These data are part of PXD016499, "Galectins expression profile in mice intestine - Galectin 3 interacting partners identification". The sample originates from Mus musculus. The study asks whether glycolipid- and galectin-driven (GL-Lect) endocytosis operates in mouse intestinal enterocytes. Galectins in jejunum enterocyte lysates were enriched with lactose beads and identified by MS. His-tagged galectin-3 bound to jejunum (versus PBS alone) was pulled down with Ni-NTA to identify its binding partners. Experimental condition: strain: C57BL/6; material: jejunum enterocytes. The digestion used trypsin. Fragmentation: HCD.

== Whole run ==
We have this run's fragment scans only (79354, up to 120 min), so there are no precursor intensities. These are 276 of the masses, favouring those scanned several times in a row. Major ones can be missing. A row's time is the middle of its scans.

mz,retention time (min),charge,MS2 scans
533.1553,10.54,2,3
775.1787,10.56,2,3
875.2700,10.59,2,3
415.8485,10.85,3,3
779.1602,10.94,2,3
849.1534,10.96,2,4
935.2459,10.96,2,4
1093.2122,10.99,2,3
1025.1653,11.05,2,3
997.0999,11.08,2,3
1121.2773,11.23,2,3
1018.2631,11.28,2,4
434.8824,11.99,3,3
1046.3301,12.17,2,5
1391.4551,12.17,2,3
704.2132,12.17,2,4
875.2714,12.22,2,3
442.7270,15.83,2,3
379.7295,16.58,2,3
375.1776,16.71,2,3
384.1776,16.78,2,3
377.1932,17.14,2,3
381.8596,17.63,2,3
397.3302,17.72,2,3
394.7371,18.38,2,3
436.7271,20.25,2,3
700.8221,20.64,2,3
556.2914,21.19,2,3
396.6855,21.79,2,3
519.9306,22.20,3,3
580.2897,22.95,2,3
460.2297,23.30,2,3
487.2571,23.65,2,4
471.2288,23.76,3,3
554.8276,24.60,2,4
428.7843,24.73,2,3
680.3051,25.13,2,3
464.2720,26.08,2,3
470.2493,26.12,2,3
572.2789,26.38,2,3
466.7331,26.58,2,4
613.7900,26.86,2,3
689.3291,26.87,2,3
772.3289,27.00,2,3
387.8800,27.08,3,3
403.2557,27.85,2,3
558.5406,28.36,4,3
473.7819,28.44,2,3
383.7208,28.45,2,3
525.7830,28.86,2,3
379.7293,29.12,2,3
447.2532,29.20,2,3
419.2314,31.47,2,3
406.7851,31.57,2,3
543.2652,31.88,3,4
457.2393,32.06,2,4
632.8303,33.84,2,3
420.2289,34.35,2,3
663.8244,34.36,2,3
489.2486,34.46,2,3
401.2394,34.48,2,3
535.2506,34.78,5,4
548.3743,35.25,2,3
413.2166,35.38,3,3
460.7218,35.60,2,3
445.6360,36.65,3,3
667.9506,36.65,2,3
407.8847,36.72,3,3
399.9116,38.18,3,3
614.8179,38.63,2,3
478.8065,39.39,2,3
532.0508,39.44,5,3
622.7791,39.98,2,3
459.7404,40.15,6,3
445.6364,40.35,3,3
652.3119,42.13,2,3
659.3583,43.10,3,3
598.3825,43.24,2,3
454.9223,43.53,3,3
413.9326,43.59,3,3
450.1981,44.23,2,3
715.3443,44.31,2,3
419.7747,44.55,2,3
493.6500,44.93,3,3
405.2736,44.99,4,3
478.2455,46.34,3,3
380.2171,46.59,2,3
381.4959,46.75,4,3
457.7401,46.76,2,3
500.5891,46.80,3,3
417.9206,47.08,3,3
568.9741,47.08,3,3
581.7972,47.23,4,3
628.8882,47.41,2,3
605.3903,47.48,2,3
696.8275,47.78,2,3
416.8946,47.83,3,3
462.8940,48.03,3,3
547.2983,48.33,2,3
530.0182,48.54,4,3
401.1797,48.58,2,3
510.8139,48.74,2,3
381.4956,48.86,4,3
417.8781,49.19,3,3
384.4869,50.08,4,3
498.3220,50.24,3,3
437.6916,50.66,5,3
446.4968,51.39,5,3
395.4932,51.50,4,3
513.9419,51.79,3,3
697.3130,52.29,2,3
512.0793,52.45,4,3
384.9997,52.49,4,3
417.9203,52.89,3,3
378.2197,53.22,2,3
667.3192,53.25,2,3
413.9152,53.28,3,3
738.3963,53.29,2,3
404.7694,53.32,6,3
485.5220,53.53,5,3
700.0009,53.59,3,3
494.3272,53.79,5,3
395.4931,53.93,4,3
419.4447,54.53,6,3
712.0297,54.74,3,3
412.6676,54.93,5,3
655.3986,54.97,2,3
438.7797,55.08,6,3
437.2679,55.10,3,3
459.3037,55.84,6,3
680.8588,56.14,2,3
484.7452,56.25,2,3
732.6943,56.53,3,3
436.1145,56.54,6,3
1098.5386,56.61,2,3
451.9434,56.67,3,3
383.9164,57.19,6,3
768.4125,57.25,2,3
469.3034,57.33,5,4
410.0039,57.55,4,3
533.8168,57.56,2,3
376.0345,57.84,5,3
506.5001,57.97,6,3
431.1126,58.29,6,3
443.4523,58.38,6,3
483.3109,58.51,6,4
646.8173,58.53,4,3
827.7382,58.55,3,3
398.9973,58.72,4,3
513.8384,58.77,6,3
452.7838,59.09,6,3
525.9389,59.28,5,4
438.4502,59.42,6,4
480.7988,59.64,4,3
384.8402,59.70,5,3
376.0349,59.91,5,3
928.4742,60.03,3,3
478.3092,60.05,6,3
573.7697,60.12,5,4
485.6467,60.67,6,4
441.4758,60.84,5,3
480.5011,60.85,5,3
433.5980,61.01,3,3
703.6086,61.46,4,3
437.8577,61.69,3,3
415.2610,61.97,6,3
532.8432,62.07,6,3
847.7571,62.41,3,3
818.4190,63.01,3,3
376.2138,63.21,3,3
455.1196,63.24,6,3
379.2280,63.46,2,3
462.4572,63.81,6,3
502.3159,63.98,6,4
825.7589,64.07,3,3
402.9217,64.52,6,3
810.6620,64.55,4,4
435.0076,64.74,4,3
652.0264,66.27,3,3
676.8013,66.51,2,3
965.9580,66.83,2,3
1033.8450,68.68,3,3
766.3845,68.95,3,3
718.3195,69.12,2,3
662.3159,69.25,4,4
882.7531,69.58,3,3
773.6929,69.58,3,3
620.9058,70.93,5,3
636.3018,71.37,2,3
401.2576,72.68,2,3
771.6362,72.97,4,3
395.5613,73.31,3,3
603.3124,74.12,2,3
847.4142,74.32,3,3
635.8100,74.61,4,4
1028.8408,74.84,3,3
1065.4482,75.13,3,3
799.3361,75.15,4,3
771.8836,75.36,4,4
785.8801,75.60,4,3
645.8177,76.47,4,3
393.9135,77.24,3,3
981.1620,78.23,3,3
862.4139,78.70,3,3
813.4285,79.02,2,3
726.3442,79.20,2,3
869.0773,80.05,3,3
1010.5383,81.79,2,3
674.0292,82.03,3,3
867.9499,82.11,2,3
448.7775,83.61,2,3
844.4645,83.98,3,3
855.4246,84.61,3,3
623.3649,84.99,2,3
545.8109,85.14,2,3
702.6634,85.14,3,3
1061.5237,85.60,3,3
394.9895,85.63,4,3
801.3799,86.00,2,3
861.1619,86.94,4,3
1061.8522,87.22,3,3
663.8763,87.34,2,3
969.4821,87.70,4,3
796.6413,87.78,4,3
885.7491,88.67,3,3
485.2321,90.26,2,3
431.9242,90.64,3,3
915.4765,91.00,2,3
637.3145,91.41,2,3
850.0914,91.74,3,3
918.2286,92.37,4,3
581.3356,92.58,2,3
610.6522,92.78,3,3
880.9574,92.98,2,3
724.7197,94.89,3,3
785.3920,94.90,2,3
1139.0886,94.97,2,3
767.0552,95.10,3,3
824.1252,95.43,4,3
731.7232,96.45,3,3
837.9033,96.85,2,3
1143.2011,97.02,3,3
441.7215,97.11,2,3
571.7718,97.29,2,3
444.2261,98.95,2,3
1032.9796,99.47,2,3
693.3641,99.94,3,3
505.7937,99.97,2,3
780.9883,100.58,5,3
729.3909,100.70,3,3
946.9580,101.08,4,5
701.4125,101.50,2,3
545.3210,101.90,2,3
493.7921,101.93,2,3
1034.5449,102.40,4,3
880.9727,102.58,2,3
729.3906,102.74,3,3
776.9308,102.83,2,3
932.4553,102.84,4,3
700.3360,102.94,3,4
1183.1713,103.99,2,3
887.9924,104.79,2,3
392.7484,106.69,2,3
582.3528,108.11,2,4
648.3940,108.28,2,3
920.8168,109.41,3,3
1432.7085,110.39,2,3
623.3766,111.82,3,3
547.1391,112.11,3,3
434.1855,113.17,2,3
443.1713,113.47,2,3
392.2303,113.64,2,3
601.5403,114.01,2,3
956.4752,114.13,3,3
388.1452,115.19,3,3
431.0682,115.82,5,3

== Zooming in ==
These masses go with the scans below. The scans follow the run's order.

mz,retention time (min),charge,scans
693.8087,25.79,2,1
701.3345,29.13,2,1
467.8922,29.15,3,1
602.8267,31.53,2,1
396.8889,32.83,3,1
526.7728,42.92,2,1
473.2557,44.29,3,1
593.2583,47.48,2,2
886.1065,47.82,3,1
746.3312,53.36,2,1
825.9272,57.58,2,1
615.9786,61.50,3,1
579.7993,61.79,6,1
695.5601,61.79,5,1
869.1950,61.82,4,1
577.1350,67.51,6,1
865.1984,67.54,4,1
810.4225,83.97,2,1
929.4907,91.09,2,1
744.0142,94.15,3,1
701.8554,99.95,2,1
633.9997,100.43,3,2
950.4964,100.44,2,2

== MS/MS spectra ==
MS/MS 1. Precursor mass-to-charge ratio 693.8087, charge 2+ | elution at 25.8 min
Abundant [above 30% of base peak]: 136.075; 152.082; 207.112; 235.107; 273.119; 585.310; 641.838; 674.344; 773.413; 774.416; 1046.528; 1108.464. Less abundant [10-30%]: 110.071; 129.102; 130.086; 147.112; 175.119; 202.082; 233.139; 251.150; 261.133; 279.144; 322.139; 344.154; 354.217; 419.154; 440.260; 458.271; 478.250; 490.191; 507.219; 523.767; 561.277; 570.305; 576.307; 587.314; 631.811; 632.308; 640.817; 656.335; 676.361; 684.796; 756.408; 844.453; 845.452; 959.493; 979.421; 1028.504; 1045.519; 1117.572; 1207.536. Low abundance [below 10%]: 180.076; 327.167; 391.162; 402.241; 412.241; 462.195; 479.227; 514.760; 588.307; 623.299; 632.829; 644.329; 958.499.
Explained peaks: 110.071 = imm. H | 152.082 = a1+ | 175.119 = y1+ | 180.076 = b1+ | 251.150 = a2+ | 261.133 = b2-H2O+ | 279.144 = b2+ | 402.241 = y3+ | 684.796 = prec-H2O++ | 979.421 = y8+ | 1108.464 = y9+ | 1207.536 = y10+
Top hit: (ac)-HVETNSC(cam)DVQR (0.50) or other (0.50)

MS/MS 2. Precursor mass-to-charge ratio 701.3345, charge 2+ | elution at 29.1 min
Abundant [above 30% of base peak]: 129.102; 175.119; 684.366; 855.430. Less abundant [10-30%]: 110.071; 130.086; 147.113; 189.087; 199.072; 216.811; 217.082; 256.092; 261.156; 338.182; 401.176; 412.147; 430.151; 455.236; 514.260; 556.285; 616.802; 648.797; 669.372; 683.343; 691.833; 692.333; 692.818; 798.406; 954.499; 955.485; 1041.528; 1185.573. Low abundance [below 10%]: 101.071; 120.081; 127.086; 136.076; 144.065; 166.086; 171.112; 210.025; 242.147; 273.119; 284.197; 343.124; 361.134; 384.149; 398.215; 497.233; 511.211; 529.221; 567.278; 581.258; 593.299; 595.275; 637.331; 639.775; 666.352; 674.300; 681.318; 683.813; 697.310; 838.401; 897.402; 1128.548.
Explained peaks: 110.071 = imm. H | 129.102 = y1-H2O+ | 130.086 = y1-NH3+ | 147.113 = y1+ | 189.087 = a2+ | 199.072 = b2-H2O+ | 217.082 = b2+ | 256.092 = b3-H2O+ | 261.156 = y2+ | 343.124 = b4-H2O+ | 361.134 = b4+ | 398.215 = y3+ | 430.151 = b5-H2O+ | 455.236 = y4+ | 529.221 = b6-H2O+ | 556.285 = y5+ | 593.299 = y12++ | 669.372 = y6+ | 692.333 = prec-H2O++ | 692.818 = prec-NH3++ | 798.406 = y7+ | 838.401 = y8-NH3+ | 855.430 = y8+ | 954.499 = y9+ | 1041.528 = y10+ | 1128.548 = y11+ | 1185.573 = y12+
Top hit: DTGSSVGEITGHNK (0.99)

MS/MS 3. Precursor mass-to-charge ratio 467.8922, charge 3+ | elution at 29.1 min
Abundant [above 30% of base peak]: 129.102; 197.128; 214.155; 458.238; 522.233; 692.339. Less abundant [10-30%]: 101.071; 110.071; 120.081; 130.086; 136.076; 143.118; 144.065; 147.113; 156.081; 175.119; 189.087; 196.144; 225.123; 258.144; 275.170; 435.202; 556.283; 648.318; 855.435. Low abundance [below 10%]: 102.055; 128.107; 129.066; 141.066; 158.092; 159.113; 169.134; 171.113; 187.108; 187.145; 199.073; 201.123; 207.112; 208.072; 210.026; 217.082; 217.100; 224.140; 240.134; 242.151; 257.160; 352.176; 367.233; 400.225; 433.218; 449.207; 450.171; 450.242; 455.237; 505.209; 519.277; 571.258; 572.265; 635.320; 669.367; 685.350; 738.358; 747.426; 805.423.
The same neutral mass as scan 2, in a different charge state and at about the same time. Recurring here: scan 2's b2+, y1+, y4+, y5+, y6+ and y8+.
Explained peaks: 102.055 = imm. E | 110.071 = imm. H | 129.102 = y1-H2O+ | 130.086 = y1-NH3+ | 147.113 = y1+ | 189.087 = a2+ | 199.073 = b2-H2O+ | 217.082 = b2+ | 455.237 = y4+ | 556.283 = y5+ | 571.258 = b12++ | 669.367 = y6+ | 855.435 = y8+
Top hit: DTGSSVGEITGHNK (0.95)

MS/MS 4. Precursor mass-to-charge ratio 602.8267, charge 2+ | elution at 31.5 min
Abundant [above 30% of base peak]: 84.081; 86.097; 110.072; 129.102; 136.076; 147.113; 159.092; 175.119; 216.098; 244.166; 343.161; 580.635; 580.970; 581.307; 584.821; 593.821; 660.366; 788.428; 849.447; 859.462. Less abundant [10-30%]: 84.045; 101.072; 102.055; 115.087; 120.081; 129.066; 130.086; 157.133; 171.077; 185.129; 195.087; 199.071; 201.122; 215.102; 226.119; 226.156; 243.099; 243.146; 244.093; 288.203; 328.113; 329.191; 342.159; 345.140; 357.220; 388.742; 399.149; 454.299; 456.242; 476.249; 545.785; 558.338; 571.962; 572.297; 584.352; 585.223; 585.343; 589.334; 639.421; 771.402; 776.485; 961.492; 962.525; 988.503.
Explained peaks: 84.045 = imm. E-H2O | 84.081 = imm. K-NH3 | 86.097 = imm. L/I | 102.055 = imm. E | 110.072 = imm. H | 129.102 = y1-H2O+ | 130.086 = y1-NH3+ | 147.113 = y1+ | 159.092 = imm. W | 215.102 = a2+ | 226.156 = y2-H2O+ | 243.099 = b2+ | 244.166 = y2+ | 388.742 = y7++ | 454.299 = y4+ | 593.821 = prec-H2O++ | 639.421 = y6+ | 776.485 = y7+ | 961.492 = b8+
Top hit: (ac)-EAWHGKPLPK (0.55) or other (0.45)

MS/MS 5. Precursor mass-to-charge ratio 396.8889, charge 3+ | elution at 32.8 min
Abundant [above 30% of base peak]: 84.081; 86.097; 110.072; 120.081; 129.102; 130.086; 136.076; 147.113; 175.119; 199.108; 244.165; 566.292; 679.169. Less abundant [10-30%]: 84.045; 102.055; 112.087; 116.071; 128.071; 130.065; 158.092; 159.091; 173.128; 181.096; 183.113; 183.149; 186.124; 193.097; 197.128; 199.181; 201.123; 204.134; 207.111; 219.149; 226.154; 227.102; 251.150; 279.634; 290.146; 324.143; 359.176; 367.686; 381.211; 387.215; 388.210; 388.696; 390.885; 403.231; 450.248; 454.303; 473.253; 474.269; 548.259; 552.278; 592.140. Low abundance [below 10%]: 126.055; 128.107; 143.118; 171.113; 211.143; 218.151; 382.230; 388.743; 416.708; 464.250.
Explained peaks: 84.045 = imm. E-H2O | 84.081 = imm. K-NH3 | 86.097 = imm. L/I | 102.055 = imm. E | 110.072 = imm. H | 128.071 = a1+ | 129.102 = y1-H2O+ | 130.086 = y1-NH3+ | 147.113 = y1+ | 159.091 = imm. W | 199.108 = a2+ | 226.154 = y2-H2O+ | 227.102 = b2+ | 244.165 = y2+ | 359.176 = b6-H2O++ | 388.743 = y7++ | 390.885 = prec-H2O+++ | 416.708 = b7++ | 454.303 = y4+ | 464.250 = b8-H2O++ | 473.253 = b8++
Top hit: (+26)-EAWHGKPLPK (0.80) or other (0.20)

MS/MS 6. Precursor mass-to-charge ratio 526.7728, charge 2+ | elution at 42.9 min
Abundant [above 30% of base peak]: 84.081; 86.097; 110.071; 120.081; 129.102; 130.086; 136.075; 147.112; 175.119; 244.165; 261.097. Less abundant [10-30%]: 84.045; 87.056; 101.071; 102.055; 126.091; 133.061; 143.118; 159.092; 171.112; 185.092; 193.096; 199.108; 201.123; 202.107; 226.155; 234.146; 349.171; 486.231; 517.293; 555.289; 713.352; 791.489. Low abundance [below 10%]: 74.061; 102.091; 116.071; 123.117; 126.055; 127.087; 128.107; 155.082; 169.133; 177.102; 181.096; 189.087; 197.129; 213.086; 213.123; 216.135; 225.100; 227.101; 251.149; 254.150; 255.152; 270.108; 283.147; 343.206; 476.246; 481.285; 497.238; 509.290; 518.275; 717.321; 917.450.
Explained peaks: 74.061 = a1+ | 84.045 = imm. E-H2O | 86.097 = imm. L/I | 102.055 = imm. E | 171.112 = a2+ | 175.119 = y1+ | 181.096 = b2-H2O+ | 199.108 = b2+ | 343.206 = y3+ | 476.246 = y9++ | 555.289 = y5+
Top hit: TPEGLPDAPR (0.75) or other (0.25)

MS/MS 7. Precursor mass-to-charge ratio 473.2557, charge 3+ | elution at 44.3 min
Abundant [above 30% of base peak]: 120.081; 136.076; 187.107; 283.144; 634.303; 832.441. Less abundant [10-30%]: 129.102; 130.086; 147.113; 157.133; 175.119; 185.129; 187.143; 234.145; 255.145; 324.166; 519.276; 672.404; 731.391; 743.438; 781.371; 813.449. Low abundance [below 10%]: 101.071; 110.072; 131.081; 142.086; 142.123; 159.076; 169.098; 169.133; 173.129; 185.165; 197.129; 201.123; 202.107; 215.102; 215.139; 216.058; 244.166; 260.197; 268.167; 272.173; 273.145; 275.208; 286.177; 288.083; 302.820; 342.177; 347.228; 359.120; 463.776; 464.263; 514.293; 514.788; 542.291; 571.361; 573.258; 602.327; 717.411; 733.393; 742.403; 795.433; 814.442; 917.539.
Explained peaks: 101.071 = imm. Q | 129.102 = y1-H2O+ | 130.086 = y1-NH3+ | 147.113 = y1+ | 187.107 = a2+ | 215.102 = b2+ | 275.208 = y2+ | 514.293 = y9-H2O++ | 514.788 = y9-NH3++ | 602.327 = y11++
Top hit: DVSAQDTELALKK (0.90)
Probably mixed in: YFDGDLSK/2 at m/z 472.72, with 234.145 = y2+ | 347.228 = y3+ | 519.276 = y5+ | 634.303 = y6+ | 781.371 = y7+

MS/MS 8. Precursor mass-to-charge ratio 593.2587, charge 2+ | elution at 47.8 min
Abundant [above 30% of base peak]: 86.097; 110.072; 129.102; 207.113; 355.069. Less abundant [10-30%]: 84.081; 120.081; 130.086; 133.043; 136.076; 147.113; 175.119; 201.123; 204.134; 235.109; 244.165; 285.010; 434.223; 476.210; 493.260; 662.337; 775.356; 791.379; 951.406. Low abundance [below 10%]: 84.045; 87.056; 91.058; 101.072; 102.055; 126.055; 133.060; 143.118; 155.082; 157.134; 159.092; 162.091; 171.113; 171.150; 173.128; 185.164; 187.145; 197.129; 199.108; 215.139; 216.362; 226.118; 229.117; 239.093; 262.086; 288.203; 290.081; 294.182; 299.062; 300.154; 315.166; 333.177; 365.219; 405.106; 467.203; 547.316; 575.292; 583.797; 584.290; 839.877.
Explained peaks: 84.045 = imm. E-H2O | 84.081 = imm. K-NH3 | 86.097 = imm. L/I | 102.055 = imm. E | 120.081 = imm. F | 129.102 = y1-H2O+ | 130.086 = y1-NH3+ | 133.043 = imm. C(cam) | 147.113 = y1+ | 187.145 = int. LT-CO | 197.129 = int. LT-H2O | 201.123 = int. DL-CO | 204.134 = y2+ | 207.113 = a2+ | 215.139 = int. LT | 229.117 = int. DL | 235.109 = b2+ | 262.086 = int. C(cam)E-CO | 290.081 = int. C(cam)E | 315.166 = y3-H2O+ | 333.177 = y3+ | 405.106 = int. C(cam)ED | 434.223 = y4+ | 467.203 = y8-H2O++ | 476.210 = y8++ | 547.316 = y5+ | 662.337 = y6+ | 791.379 = y7+ | 951.406 = y8+
Top hit: SFC(cam)EDLTEGK (0.99)

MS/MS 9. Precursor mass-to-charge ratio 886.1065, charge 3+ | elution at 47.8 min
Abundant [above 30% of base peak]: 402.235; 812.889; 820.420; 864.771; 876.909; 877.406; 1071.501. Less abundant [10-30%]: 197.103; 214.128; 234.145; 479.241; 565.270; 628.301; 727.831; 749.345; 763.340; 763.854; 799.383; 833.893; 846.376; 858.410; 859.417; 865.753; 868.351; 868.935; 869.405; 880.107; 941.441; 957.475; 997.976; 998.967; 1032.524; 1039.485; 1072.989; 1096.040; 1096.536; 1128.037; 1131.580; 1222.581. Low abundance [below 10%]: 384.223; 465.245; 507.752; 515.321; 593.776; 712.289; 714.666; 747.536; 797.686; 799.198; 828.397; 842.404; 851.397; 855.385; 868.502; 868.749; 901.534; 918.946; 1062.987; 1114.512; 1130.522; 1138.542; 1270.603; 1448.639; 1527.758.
Explained peaks: 197.103 = b2-NH3+ | 214.128 = b2+ | 234.145 = y2+ | 384.223 = y4-H2O+ | 402.235 = y4+ | 479.241 = b9++ | 507.752 = b10++ | 515.321 = y5+ | 565.270 = b11++ | 593.776 = b12++ | 727.831 = b15++ | 812.889 = b17++ | 820.420 = b8+ | 864.771 = prec-CH4SO+++ | 876.909 = b18++ | 877.406 = b18++ iso1 | 880.107 = prec-H2O+++ | 918.946 = y18++ | 941.441 = b19++ | 957.475 = b9+ | 997.976 = b20++ | 1032.524 = y9+ | 1062.987 = b21-NH3++ | 1071.501 = b21++ | 1128.037 = b22++ | 1527.758 = y15+
Top hit: GRPAPGFHHGDGPGNAVQEIM(ox)IPASK (0.99)

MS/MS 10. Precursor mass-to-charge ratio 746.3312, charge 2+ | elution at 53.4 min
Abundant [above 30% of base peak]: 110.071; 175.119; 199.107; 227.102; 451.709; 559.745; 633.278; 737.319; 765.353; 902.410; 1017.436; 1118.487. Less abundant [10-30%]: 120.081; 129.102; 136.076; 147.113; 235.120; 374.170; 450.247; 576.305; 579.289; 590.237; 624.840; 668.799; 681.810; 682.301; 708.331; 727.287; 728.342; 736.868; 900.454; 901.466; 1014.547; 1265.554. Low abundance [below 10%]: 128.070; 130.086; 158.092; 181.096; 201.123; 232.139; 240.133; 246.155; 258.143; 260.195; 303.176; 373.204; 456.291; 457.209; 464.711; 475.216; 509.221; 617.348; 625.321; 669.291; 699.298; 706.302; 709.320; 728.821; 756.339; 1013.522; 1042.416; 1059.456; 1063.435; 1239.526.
Explained peaks: 110.071 = imm. H | 120.081 = imm. F | 128.070 = a1+ | 158.092 = y1-NH3+ | 175.119 = y1+ | 199.107 = a2+ | 227.102 = b2+ | 232.139 = y2+ | 303.176 = y3+ | 374.170 = b3+ | 450.247 = y4+ | 451.709 = y8++ | 457.209 = b4-H2O+ | 475.216 = b4+ | 509.221 = y9++ | 559.745 = y10++ | 579.289 = y5+ | 590.237 = b5+ | 633.278 = y11++ | 668.799 = y12++ | 708.331 = y6+ | 737.319 = prec-H2O++ | 765.353 = y7+ | 902.410 = y8+ | 1017.436 = y9+ | 1042.416 = b9+ | 1118.487 = y10+ | 1265.554 = y11+
Top hit: (+26)-EAFTDHGEEFAGR (0.90)

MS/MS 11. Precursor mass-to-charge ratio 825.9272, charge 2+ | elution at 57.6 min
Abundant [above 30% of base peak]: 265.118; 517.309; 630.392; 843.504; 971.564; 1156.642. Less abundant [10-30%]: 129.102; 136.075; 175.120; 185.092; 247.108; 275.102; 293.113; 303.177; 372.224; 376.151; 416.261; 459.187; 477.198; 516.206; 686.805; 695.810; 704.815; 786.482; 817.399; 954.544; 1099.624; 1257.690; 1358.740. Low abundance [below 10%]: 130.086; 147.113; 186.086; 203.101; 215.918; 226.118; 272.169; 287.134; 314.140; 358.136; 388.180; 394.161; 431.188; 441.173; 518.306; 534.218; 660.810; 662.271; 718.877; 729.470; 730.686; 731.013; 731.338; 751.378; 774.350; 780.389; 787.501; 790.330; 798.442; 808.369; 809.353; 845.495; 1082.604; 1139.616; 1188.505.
Explained peaks: 136.075 = imm. Y | 175.120 = y1+ | 185.092 = int. TT-H2O | 186.086 = int. GQ | 203.101 = int. TT | 265.118 = a2+ | 275.102 = b2-H2O+ | 287.134 = int. TGQ | 293.113 = b2+ | 303.177 = y2+ | 376.151 = b3-H2O+ | 388.180 = int. TTGQ | 394.161 = b3+ | 416.261 = y3+ | 477.198 = b4-H2O+ | 517.309 = y4+ | 534.218 = b5-H2O+ | 630.392 = y5+ | 662.271 = b6-H2O+ | 786.482 = y7+ | 790.330 = b7-H2O+ | 843.504 = y8+ | 954.544 = y9-NH3+ | 971.564 = y9+ | 1082.604 = y10-NH3+ | 1099.624 = y10+ | 1139.616 = y11-NH3+ | 1156.642 = y11+ | 1257.690 = y12+ | 1358.740 = y13+
Top hit: EYTTGQQGGVLTLQR (0.99)

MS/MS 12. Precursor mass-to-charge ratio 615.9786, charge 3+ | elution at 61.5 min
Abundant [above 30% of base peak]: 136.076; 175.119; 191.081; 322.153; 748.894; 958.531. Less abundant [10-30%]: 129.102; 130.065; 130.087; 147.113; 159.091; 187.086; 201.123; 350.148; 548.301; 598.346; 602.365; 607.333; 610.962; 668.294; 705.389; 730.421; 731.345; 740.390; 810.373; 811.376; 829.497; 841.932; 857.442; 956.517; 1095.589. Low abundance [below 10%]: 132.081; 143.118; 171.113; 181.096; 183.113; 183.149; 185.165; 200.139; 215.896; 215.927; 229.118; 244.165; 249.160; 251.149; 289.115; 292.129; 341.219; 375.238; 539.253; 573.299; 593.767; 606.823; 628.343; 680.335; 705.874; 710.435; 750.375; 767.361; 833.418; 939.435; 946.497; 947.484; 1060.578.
Explained peaks: 136.076 = imm. Y | 143.118 = int. AV-CO | 159.091 = imm. W | 171.113 = int. AV | 175.119 = y1+ | 183.113 = int. LS-H2O | 201.123 = int. LS | 229.118 = int. EV | 251.149 = int. IH | 289.115 = int. SSN | 322.153 = a2+ | 341.219 = int. GAVL | 350.148 = b2+ | 375.238 = y3+ | 548.301 = y10++ | 602.365 = y6+ | 705.389 = y13++ | 730.421 = y7+ | 740.390 = y14-NH3++ | 748.894 = y14++ | 829.497 = y8+ | 833.418 = y15-NH3++ | 841.932 = y15++ | 958.531 = y9+ | 1095.589 = y10+
Top hit: YWSSNIHEVQGAVLSR (0.99)

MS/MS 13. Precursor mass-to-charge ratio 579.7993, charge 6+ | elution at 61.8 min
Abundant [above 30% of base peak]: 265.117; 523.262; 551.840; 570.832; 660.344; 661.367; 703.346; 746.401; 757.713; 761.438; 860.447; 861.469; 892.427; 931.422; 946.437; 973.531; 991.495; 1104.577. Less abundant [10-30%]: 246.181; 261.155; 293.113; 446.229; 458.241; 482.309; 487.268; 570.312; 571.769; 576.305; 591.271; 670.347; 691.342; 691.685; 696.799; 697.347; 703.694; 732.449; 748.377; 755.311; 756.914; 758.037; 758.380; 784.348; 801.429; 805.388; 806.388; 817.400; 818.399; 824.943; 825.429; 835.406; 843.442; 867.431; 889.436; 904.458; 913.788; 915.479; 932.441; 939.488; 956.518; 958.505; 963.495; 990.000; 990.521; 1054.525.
Explained peaks: 246.181 = y2+ | 482.309 = y4+ | 551.840 = y9++ | 660.344 = y16+++ | 732.449 = y6+ | 748.377 = b15++ | 757.713 = y18+++ | 824.943 = y13++ | 904.458 = b18-H2O++ | 913.788 = y24+++ | 939.488 = y15++ | 958.505 = b10-H2O+ | 990.000 = y16++ | 1054.525 = y17++ | 1104.577 = b12+
Top hit: LVSGIQHPGSAGVYETTQHFM(ox)DIKEHLHVVK (0.90)

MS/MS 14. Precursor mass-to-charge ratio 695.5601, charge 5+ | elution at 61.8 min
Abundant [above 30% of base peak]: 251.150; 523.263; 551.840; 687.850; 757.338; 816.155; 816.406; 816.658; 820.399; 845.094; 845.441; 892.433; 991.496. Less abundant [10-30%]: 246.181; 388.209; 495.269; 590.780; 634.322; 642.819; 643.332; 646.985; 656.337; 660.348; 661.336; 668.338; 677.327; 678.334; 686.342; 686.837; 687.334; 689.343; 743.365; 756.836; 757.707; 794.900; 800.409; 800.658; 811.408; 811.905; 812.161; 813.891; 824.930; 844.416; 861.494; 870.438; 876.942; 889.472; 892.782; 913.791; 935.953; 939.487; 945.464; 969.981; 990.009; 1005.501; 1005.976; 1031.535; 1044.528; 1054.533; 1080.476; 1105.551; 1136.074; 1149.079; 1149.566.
The same neutral mass as scan 13, at another charge and at about the same time. The peaks in common include scan 13's y9++, y13++, y15++, y16++, y16+++, y17++, y18+++ and y24+++.
Explained peaks: 246.181 = y2+ | 388.209 = int. HLH | 551.840 = y9++ | 660.348 = y16+++ | 757.707 = y18+++ | 824.930 = y13++ | 861.494 = y7+ | 913.791 = y24+++ | 939.487 = y15++ | 990.009 = y16++ | 1054.533 = y17++ | 1136.074 = y18++
Top hit: LVSGIQHPGSAGVYETTQHFM(ox)DIKEHLHVVK (0.90)

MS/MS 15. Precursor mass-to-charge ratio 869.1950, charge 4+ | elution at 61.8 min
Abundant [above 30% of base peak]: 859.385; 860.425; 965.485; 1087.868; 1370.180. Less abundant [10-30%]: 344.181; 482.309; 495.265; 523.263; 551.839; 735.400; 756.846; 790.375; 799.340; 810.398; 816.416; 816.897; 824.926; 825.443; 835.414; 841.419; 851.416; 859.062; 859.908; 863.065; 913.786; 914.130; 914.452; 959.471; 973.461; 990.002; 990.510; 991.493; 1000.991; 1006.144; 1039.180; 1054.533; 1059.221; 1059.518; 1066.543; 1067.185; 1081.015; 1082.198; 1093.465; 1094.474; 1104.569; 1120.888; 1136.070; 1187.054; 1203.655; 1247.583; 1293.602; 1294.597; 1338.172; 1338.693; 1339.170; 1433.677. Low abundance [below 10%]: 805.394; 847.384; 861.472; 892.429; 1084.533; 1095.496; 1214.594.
The same neutral mass as scan 13, in a different charge state and at about the same time. The peaks in common include scan 13's b12+, y4+, y9++, y13++, y16++, y17++ and y24+++.
Explained peaks: 482.309 = y4+ | 551.839 = y9++ | 790.375 = b16-NH3++ | 816.416 = y13-NH3++ | 824.926 = y13++ | 913.786 = y24+++ | 959.471 = y25+++ | 973.461 = b19-NH3++ | 990.002 = y16++ | 990.510 = y16++ iso1 | 1054.533 = y17++ | 1087.868 = y29+++ | 1104.569 = b12+ | 1120.888 = y30+++ | 1136.070 = y18++ | 1203.655 = b13+ | 1338.172 = y24-CH4SO++ | 1370.180 = y24++
Top hit: LVSGIQHPGSAGVYETTQHFM(ox)DIKEHLHVVK (0.90)

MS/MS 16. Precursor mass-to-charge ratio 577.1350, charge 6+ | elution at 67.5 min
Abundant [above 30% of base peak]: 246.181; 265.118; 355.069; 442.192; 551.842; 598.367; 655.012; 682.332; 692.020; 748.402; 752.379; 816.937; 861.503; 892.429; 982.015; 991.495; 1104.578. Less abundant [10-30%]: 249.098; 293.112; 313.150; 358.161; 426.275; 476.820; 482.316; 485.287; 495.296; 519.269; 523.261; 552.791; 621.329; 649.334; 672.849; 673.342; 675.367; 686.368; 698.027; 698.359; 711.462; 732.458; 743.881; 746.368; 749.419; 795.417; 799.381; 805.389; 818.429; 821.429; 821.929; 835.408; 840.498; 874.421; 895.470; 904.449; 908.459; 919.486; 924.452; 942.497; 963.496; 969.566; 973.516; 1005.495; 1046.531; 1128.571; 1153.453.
Against scan 15, the neutral mass is about 15.98 Da lighter. The peaks in common include that scan's b12+, y4+ and y9++. Moved by the same mass, divided by the ion's charge: that scan's y13++ to 816.937, y16++ to 982.015, y17++ to 1046.531, y24+++ to 908.459.
Explained peaks: 246.181 = y2+ | 313.150 = int. PGSA | 482.316 = y4+ | 495.296 = y8++ | 551.842 = y9++ | 552.791 = b12++ | 621.329 = y15+++ | 655.012 = y16+++ | 698.027 = y17+++ | 698.359 = y17+++ iso1 | 732.458 = y6+ | 748.402 = y12++ | 752.379 = y18+++ | 816.937 = y13++ | 861.503 = y7+ | 904.449 = b18-H2O++ | 908.459 = y24+++ | 982.015 = y16++ | 1046.531 = y17++ | 1104.578 = b12+
Top hit: LVSGIQHPGSAGVYETTQHFMDIKEHLHVVK (0.99)

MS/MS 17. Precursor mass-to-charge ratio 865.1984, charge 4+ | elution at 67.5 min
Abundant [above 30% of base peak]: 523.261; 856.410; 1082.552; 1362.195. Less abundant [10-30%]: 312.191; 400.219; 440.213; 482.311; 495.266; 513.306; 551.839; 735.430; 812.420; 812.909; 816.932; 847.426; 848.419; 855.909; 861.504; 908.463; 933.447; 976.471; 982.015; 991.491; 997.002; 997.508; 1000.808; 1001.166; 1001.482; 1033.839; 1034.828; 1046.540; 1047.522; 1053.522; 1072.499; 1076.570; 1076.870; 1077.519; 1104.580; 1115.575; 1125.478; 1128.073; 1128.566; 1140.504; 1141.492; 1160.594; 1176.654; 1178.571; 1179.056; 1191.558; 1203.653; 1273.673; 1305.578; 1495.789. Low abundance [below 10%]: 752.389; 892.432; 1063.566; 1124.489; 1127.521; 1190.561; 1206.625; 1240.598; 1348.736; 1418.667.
Same neutral mass as scan 16, in a different charge state and at about the same time. Shared peaks include scan 16's y4+, y7+, y9++, y13++, y16++, y17++, y18+++ and y24+++.
Explained peaks: 482.311 = y4+ | 551.839 = y9++ | 735.430 = b7+ | 752.389 = y18+++ | 816.932 = y13++ | 861.504 = y7+ | 908.463 = y24+++ | 982.015 = y16++ | 1046.540 = y17++ | 1053.522 = y28+++ | 1082.552 = y29+++ | 1104.580 = b12+ | 1115.575 = y30+++ | 1128.073 = y18++ | 1128.566 = y18++ iso1 | 1178.571 = b22++ | 1203.653 = b13+ | 1348.736 = y11+ | 1362.195 = y24++ | 1495.789 = y12+
Top hit: LVSGIQHPGSAGVYETTQHFMDIKEHLHVVK (0.90)

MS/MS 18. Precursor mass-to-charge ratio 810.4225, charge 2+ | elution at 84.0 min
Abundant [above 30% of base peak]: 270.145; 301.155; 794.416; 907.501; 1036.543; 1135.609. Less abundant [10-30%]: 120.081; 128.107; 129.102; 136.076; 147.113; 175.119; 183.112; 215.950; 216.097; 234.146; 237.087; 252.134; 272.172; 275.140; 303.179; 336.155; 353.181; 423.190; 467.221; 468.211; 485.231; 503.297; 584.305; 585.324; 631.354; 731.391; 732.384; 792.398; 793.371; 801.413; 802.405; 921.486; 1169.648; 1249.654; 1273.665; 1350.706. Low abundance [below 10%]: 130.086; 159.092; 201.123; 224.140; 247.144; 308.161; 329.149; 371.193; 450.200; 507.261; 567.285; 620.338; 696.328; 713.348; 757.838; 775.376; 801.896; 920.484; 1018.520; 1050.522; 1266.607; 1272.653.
Explained peaks: 128.107 = a1+ | 136.076 = imm. Y | 175.119 = y1+ | 183.112 = int. SL-H2O | 201.123 = int. SL | 216.097 = int. NT | 252.134 = b2-H2O+ | 270.145 = b2+ | 303.179 = y2+ | 353.181 = b3-H2O+ | 371.193 = b3+ | 467.221 = b4-H2O+ | 468.211 = b4-NH3+ | 485.231 = b4+ | 503.297 = y4+ | 584.305 = b5+ | 631.354 = y5+ | 696.328 = b6-NH3+ | 713.348 = b6+ | 794.416 = y6+ | 801.413 = prec-H2O++ | 907.501 = y7+ | 1036.543 = y8+ | 1135.609 = y9+ | 1249.654 = y10+ | 1350.706 = y11+
Top hit: (ac)-LNTNVELYQSLQR (0.85) or other (0.15)

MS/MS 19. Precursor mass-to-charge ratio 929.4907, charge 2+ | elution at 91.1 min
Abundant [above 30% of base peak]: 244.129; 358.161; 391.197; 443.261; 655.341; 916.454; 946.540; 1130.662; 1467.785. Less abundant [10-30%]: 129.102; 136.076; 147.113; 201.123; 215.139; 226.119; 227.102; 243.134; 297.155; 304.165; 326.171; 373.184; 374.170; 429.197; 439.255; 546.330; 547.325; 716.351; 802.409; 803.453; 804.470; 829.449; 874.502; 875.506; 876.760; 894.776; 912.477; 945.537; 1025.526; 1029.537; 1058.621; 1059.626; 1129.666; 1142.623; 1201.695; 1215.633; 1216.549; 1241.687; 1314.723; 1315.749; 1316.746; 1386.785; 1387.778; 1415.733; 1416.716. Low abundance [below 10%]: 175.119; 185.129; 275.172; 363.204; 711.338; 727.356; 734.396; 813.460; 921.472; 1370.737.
Explained peaks: 129.102 = y1-H2O+ | 147.113 = y1+ | 226.119 = b2-H2O+ | 227.102 = b2-NH3+ | 244.129 = b2+ | 275.172 = y2+ | 297.155 = int. PAQ | 326.171 = int. PEV | 363.204 = a3+ | 373.184 = b3-H2O+ | 374.170 = b3-NH3+ | 391.197 = b3+ | 439.255 = int. PEVI | 443.261 = y4+ | 655.341 = y6+ | 734.396 = y13++ | 802.409 = y7+ | 829.449 = b7+ | 916.454 = y8+ | 1029.537 = y9+ | 1142.623 = y10+ | 1241.687 = y11+ | 1370.737 = y12+ | 1415.733 = b12+ | 1467.785 = y13+
Top hit: DKFPEVIINFPDPAQK (0.99)
Probably mixed in: LEDIANAALAASAVTQVAK/2 at m/z 928.51, with 243.134 = b2+ | 358.161 = b3+ | 874.502 = y9+ | 945.537 = y10+ | 1058.621 = y11+

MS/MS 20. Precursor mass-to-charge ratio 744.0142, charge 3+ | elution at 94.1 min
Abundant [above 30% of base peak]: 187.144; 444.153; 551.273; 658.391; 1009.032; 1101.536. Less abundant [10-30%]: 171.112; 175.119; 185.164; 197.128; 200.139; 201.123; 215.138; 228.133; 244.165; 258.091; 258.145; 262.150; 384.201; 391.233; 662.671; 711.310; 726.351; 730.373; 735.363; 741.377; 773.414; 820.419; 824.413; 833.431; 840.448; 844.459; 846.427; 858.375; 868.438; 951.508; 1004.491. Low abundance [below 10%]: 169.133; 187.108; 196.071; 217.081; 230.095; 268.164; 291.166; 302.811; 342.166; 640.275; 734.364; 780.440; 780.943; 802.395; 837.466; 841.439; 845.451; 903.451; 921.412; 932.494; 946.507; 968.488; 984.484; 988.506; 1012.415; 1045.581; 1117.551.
Explained peaks: 171.112 = b2+ | 244.165 = y2+ | 258.145 = b3+ | 268.164 = int. PVA | 391.233 = y3+ | 444.153 = int. PC(cam)AD | 551.273 = y10++ | 640.275 = int. PC(cam)ADPV | 658.391 = y6+ | 726.351 = b7+ | 773.414 = y7+ | 844.459 = y8+ | 1004.491 = y9+ | 1012.415 = b10-H2O+ | 1101.536 = y10+
Top hit: AVSSFFSGSC(cam)VPC(cam)ADPVAFPK (0.99)

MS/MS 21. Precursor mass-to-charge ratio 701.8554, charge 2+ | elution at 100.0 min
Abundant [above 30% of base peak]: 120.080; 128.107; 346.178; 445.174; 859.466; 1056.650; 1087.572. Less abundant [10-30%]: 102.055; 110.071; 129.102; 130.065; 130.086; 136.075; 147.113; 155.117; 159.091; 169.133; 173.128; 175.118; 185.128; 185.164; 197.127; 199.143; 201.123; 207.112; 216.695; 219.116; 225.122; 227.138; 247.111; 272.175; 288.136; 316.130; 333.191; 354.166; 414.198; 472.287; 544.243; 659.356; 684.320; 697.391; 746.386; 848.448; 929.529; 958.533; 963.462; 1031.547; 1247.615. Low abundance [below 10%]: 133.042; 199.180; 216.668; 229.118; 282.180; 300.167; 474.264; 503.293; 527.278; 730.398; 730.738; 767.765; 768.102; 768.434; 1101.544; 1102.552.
Explained peaks: 102.055 = imm. E | 128.107 = a1+ | 129.102 = y1-H2O+ | 130.086 = y1-NH3+ | 133.042 = imm. C(cam) | 147.113 = y1+ | 159.091 = imm. W | 288.136 = a2+ | 316.130 = b2+ | 333.191 = y2+ | 414.198 = int. NEAV | 445.174 = b3+ | 503.293 = y4+ | 544.243 = b4+ | 746.386 = y6+ | 859.466 = y7+ | 958.533 = y8+ | 1087.572 = y9+ | 1247.615 = y10+
Top hit: (ac)-IC(cam)EVINEAVWK (0.90)

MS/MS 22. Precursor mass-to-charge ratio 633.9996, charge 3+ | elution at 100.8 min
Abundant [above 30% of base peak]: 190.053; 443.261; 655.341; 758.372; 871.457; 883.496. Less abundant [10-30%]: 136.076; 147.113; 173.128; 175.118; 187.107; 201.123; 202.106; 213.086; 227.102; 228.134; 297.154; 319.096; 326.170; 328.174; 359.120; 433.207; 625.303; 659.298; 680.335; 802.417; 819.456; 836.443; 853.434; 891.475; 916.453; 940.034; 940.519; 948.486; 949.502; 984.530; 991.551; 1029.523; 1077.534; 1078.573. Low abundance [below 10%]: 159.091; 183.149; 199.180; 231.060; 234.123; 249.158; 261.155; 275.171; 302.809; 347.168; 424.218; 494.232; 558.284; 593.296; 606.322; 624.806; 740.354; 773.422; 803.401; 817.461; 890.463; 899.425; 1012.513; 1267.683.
Relative to scan 19, the neutral mass is about 42.01 Da heavier. Shared peaks include that scan's y1+, y2+, y4+, y6+, y7+, y8+ and y9+. Moved by the same mass: scan 19's b3+ to 433.207, b7+ to 871.457.
Explained peaks: 147.113 = y1+ | 213.086 = int. PD | 227.102 = int. PE | 228.134 = int. IN | 275.171 = y2+ | 297.154 = int. PAQ | 326.170 = int. PEV | 328.174 = y6++ | 433.207 = b3+ | 443.261 = y4+ | 558.284 = y5+ | 655.341 = y6+ | 659.298 = b5+ | 740.354 = b6-H2O+ | 758.372 = b6+ | 802.417 = y7+ | 853.434 = b7-H2O+ | 871.457 = b7+ | 899.425 = y8-NH3+ | 916.453 = y8+ | 984.530 = b8+ | 1012.513 = y9-NH3+ | 1029.523 = y9+
Top hit: (ac)-DKFPEVIINFPDPAQK (0.65) or other (0.35)

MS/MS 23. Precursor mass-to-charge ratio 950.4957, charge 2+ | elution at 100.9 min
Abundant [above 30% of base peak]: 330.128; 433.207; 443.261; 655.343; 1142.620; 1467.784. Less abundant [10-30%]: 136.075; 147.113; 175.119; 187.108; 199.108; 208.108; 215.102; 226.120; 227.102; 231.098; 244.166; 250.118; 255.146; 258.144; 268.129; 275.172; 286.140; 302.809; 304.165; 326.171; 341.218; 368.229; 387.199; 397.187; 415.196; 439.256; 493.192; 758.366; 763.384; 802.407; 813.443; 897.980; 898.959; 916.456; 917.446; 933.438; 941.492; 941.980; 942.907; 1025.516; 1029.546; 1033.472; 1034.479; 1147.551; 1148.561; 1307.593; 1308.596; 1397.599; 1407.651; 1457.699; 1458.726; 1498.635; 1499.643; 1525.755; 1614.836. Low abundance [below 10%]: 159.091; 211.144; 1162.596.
Relative to scan 19, the neutral mass is about 42.01 Da heavier. The peaks in common include that scan's y2+, y4+, y6+, y7+, y8+, y9+, y10+ and y13+. Moved by the same mass: scan 19's b2+ to 286.140, b3+ to 433.207.
Explained peaks: 147.113 = y1+ | 199.108 = int. PE-CO | 227.102 = int. PE | 258.144 = a2+ | 268.129 = b2-H2O+ | 275.172 = y2+ | 286.140 = b2+ | 326.171 = int. PEV | 341.218 = int. IIN | 415.196 = b3-H2O+ | 433.207 = b3+ | 439.256 = int. PEVI | 443.261 = y4+ | 655.343 = y6+ | 758.366 = b6+ | 802.407 = y7+ | 916.456 = y8+ | 941.492 = prec-H2O++ | 941.980 = prec-NH3++ | 1029.546 = y9+ | 1142.620 = y10+ | 1467.784 = y13+ | 1614.836 = y14+
Top hit: (ac)-DKFPEVIINFPDPAQK (0.85) or other (0.15)

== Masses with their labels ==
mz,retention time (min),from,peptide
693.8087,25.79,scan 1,(ac)-HVETNSC(cam)DVQR (uncertain)
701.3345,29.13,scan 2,DTGSSVGEITGHNK
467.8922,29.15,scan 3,DTGSSVGEITGHNK
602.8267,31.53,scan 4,(ac)-EAWHGKPLPK (uncertain)
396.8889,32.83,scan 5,(+26)-EAWHGKPLPK (uncertain)
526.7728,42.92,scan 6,TPEGLPDAPR (uncertain)
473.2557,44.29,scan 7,DVSAQDTELALKK
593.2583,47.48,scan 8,SFC(cam)EDLTEGK
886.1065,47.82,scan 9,GRPAPGFHHGDGPGNAVQEIM(ox)IPASK
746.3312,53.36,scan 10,(+26)-EAFTDHGEEFAGR
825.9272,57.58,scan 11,EYTTGQQGGVLTLQR
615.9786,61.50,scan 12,YWSSNIHEVQGAVLSR
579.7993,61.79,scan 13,LVSGIQHPGSAGVYETTQHFM(ox)DIKEHLHVVK
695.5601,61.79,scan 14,LVSGIQHPGSAGVYETTQHFM(ox)DIKEHLHVVK
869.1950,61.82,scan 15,LVSGIQHPGSAGVYETTQHFM(ox)DIKEHLHVVK
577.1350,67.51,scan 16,LVSGIQHPGSAGVYETTQHFMDIKEHLHVVK
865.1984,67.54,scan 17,LVSGIQHPGSAGVYETTQHFMDIKEHLHVVK
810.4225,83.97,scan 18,(ac)-LNTNVELYQSLQR
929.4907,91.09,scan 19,DKFPEVIINFPDPAQK
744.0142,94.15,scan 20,AVSSFFSGSC(cam)VPC(cam)ADPVAFPK
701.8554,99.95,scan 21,(ac)-IC(cam)EVINEAVWK
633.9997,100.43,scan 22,(ac)-DKFPEVIINFPDPAQK (uncertain)
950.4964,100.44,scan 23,(ac)-DKFPEVIINFPDPAQK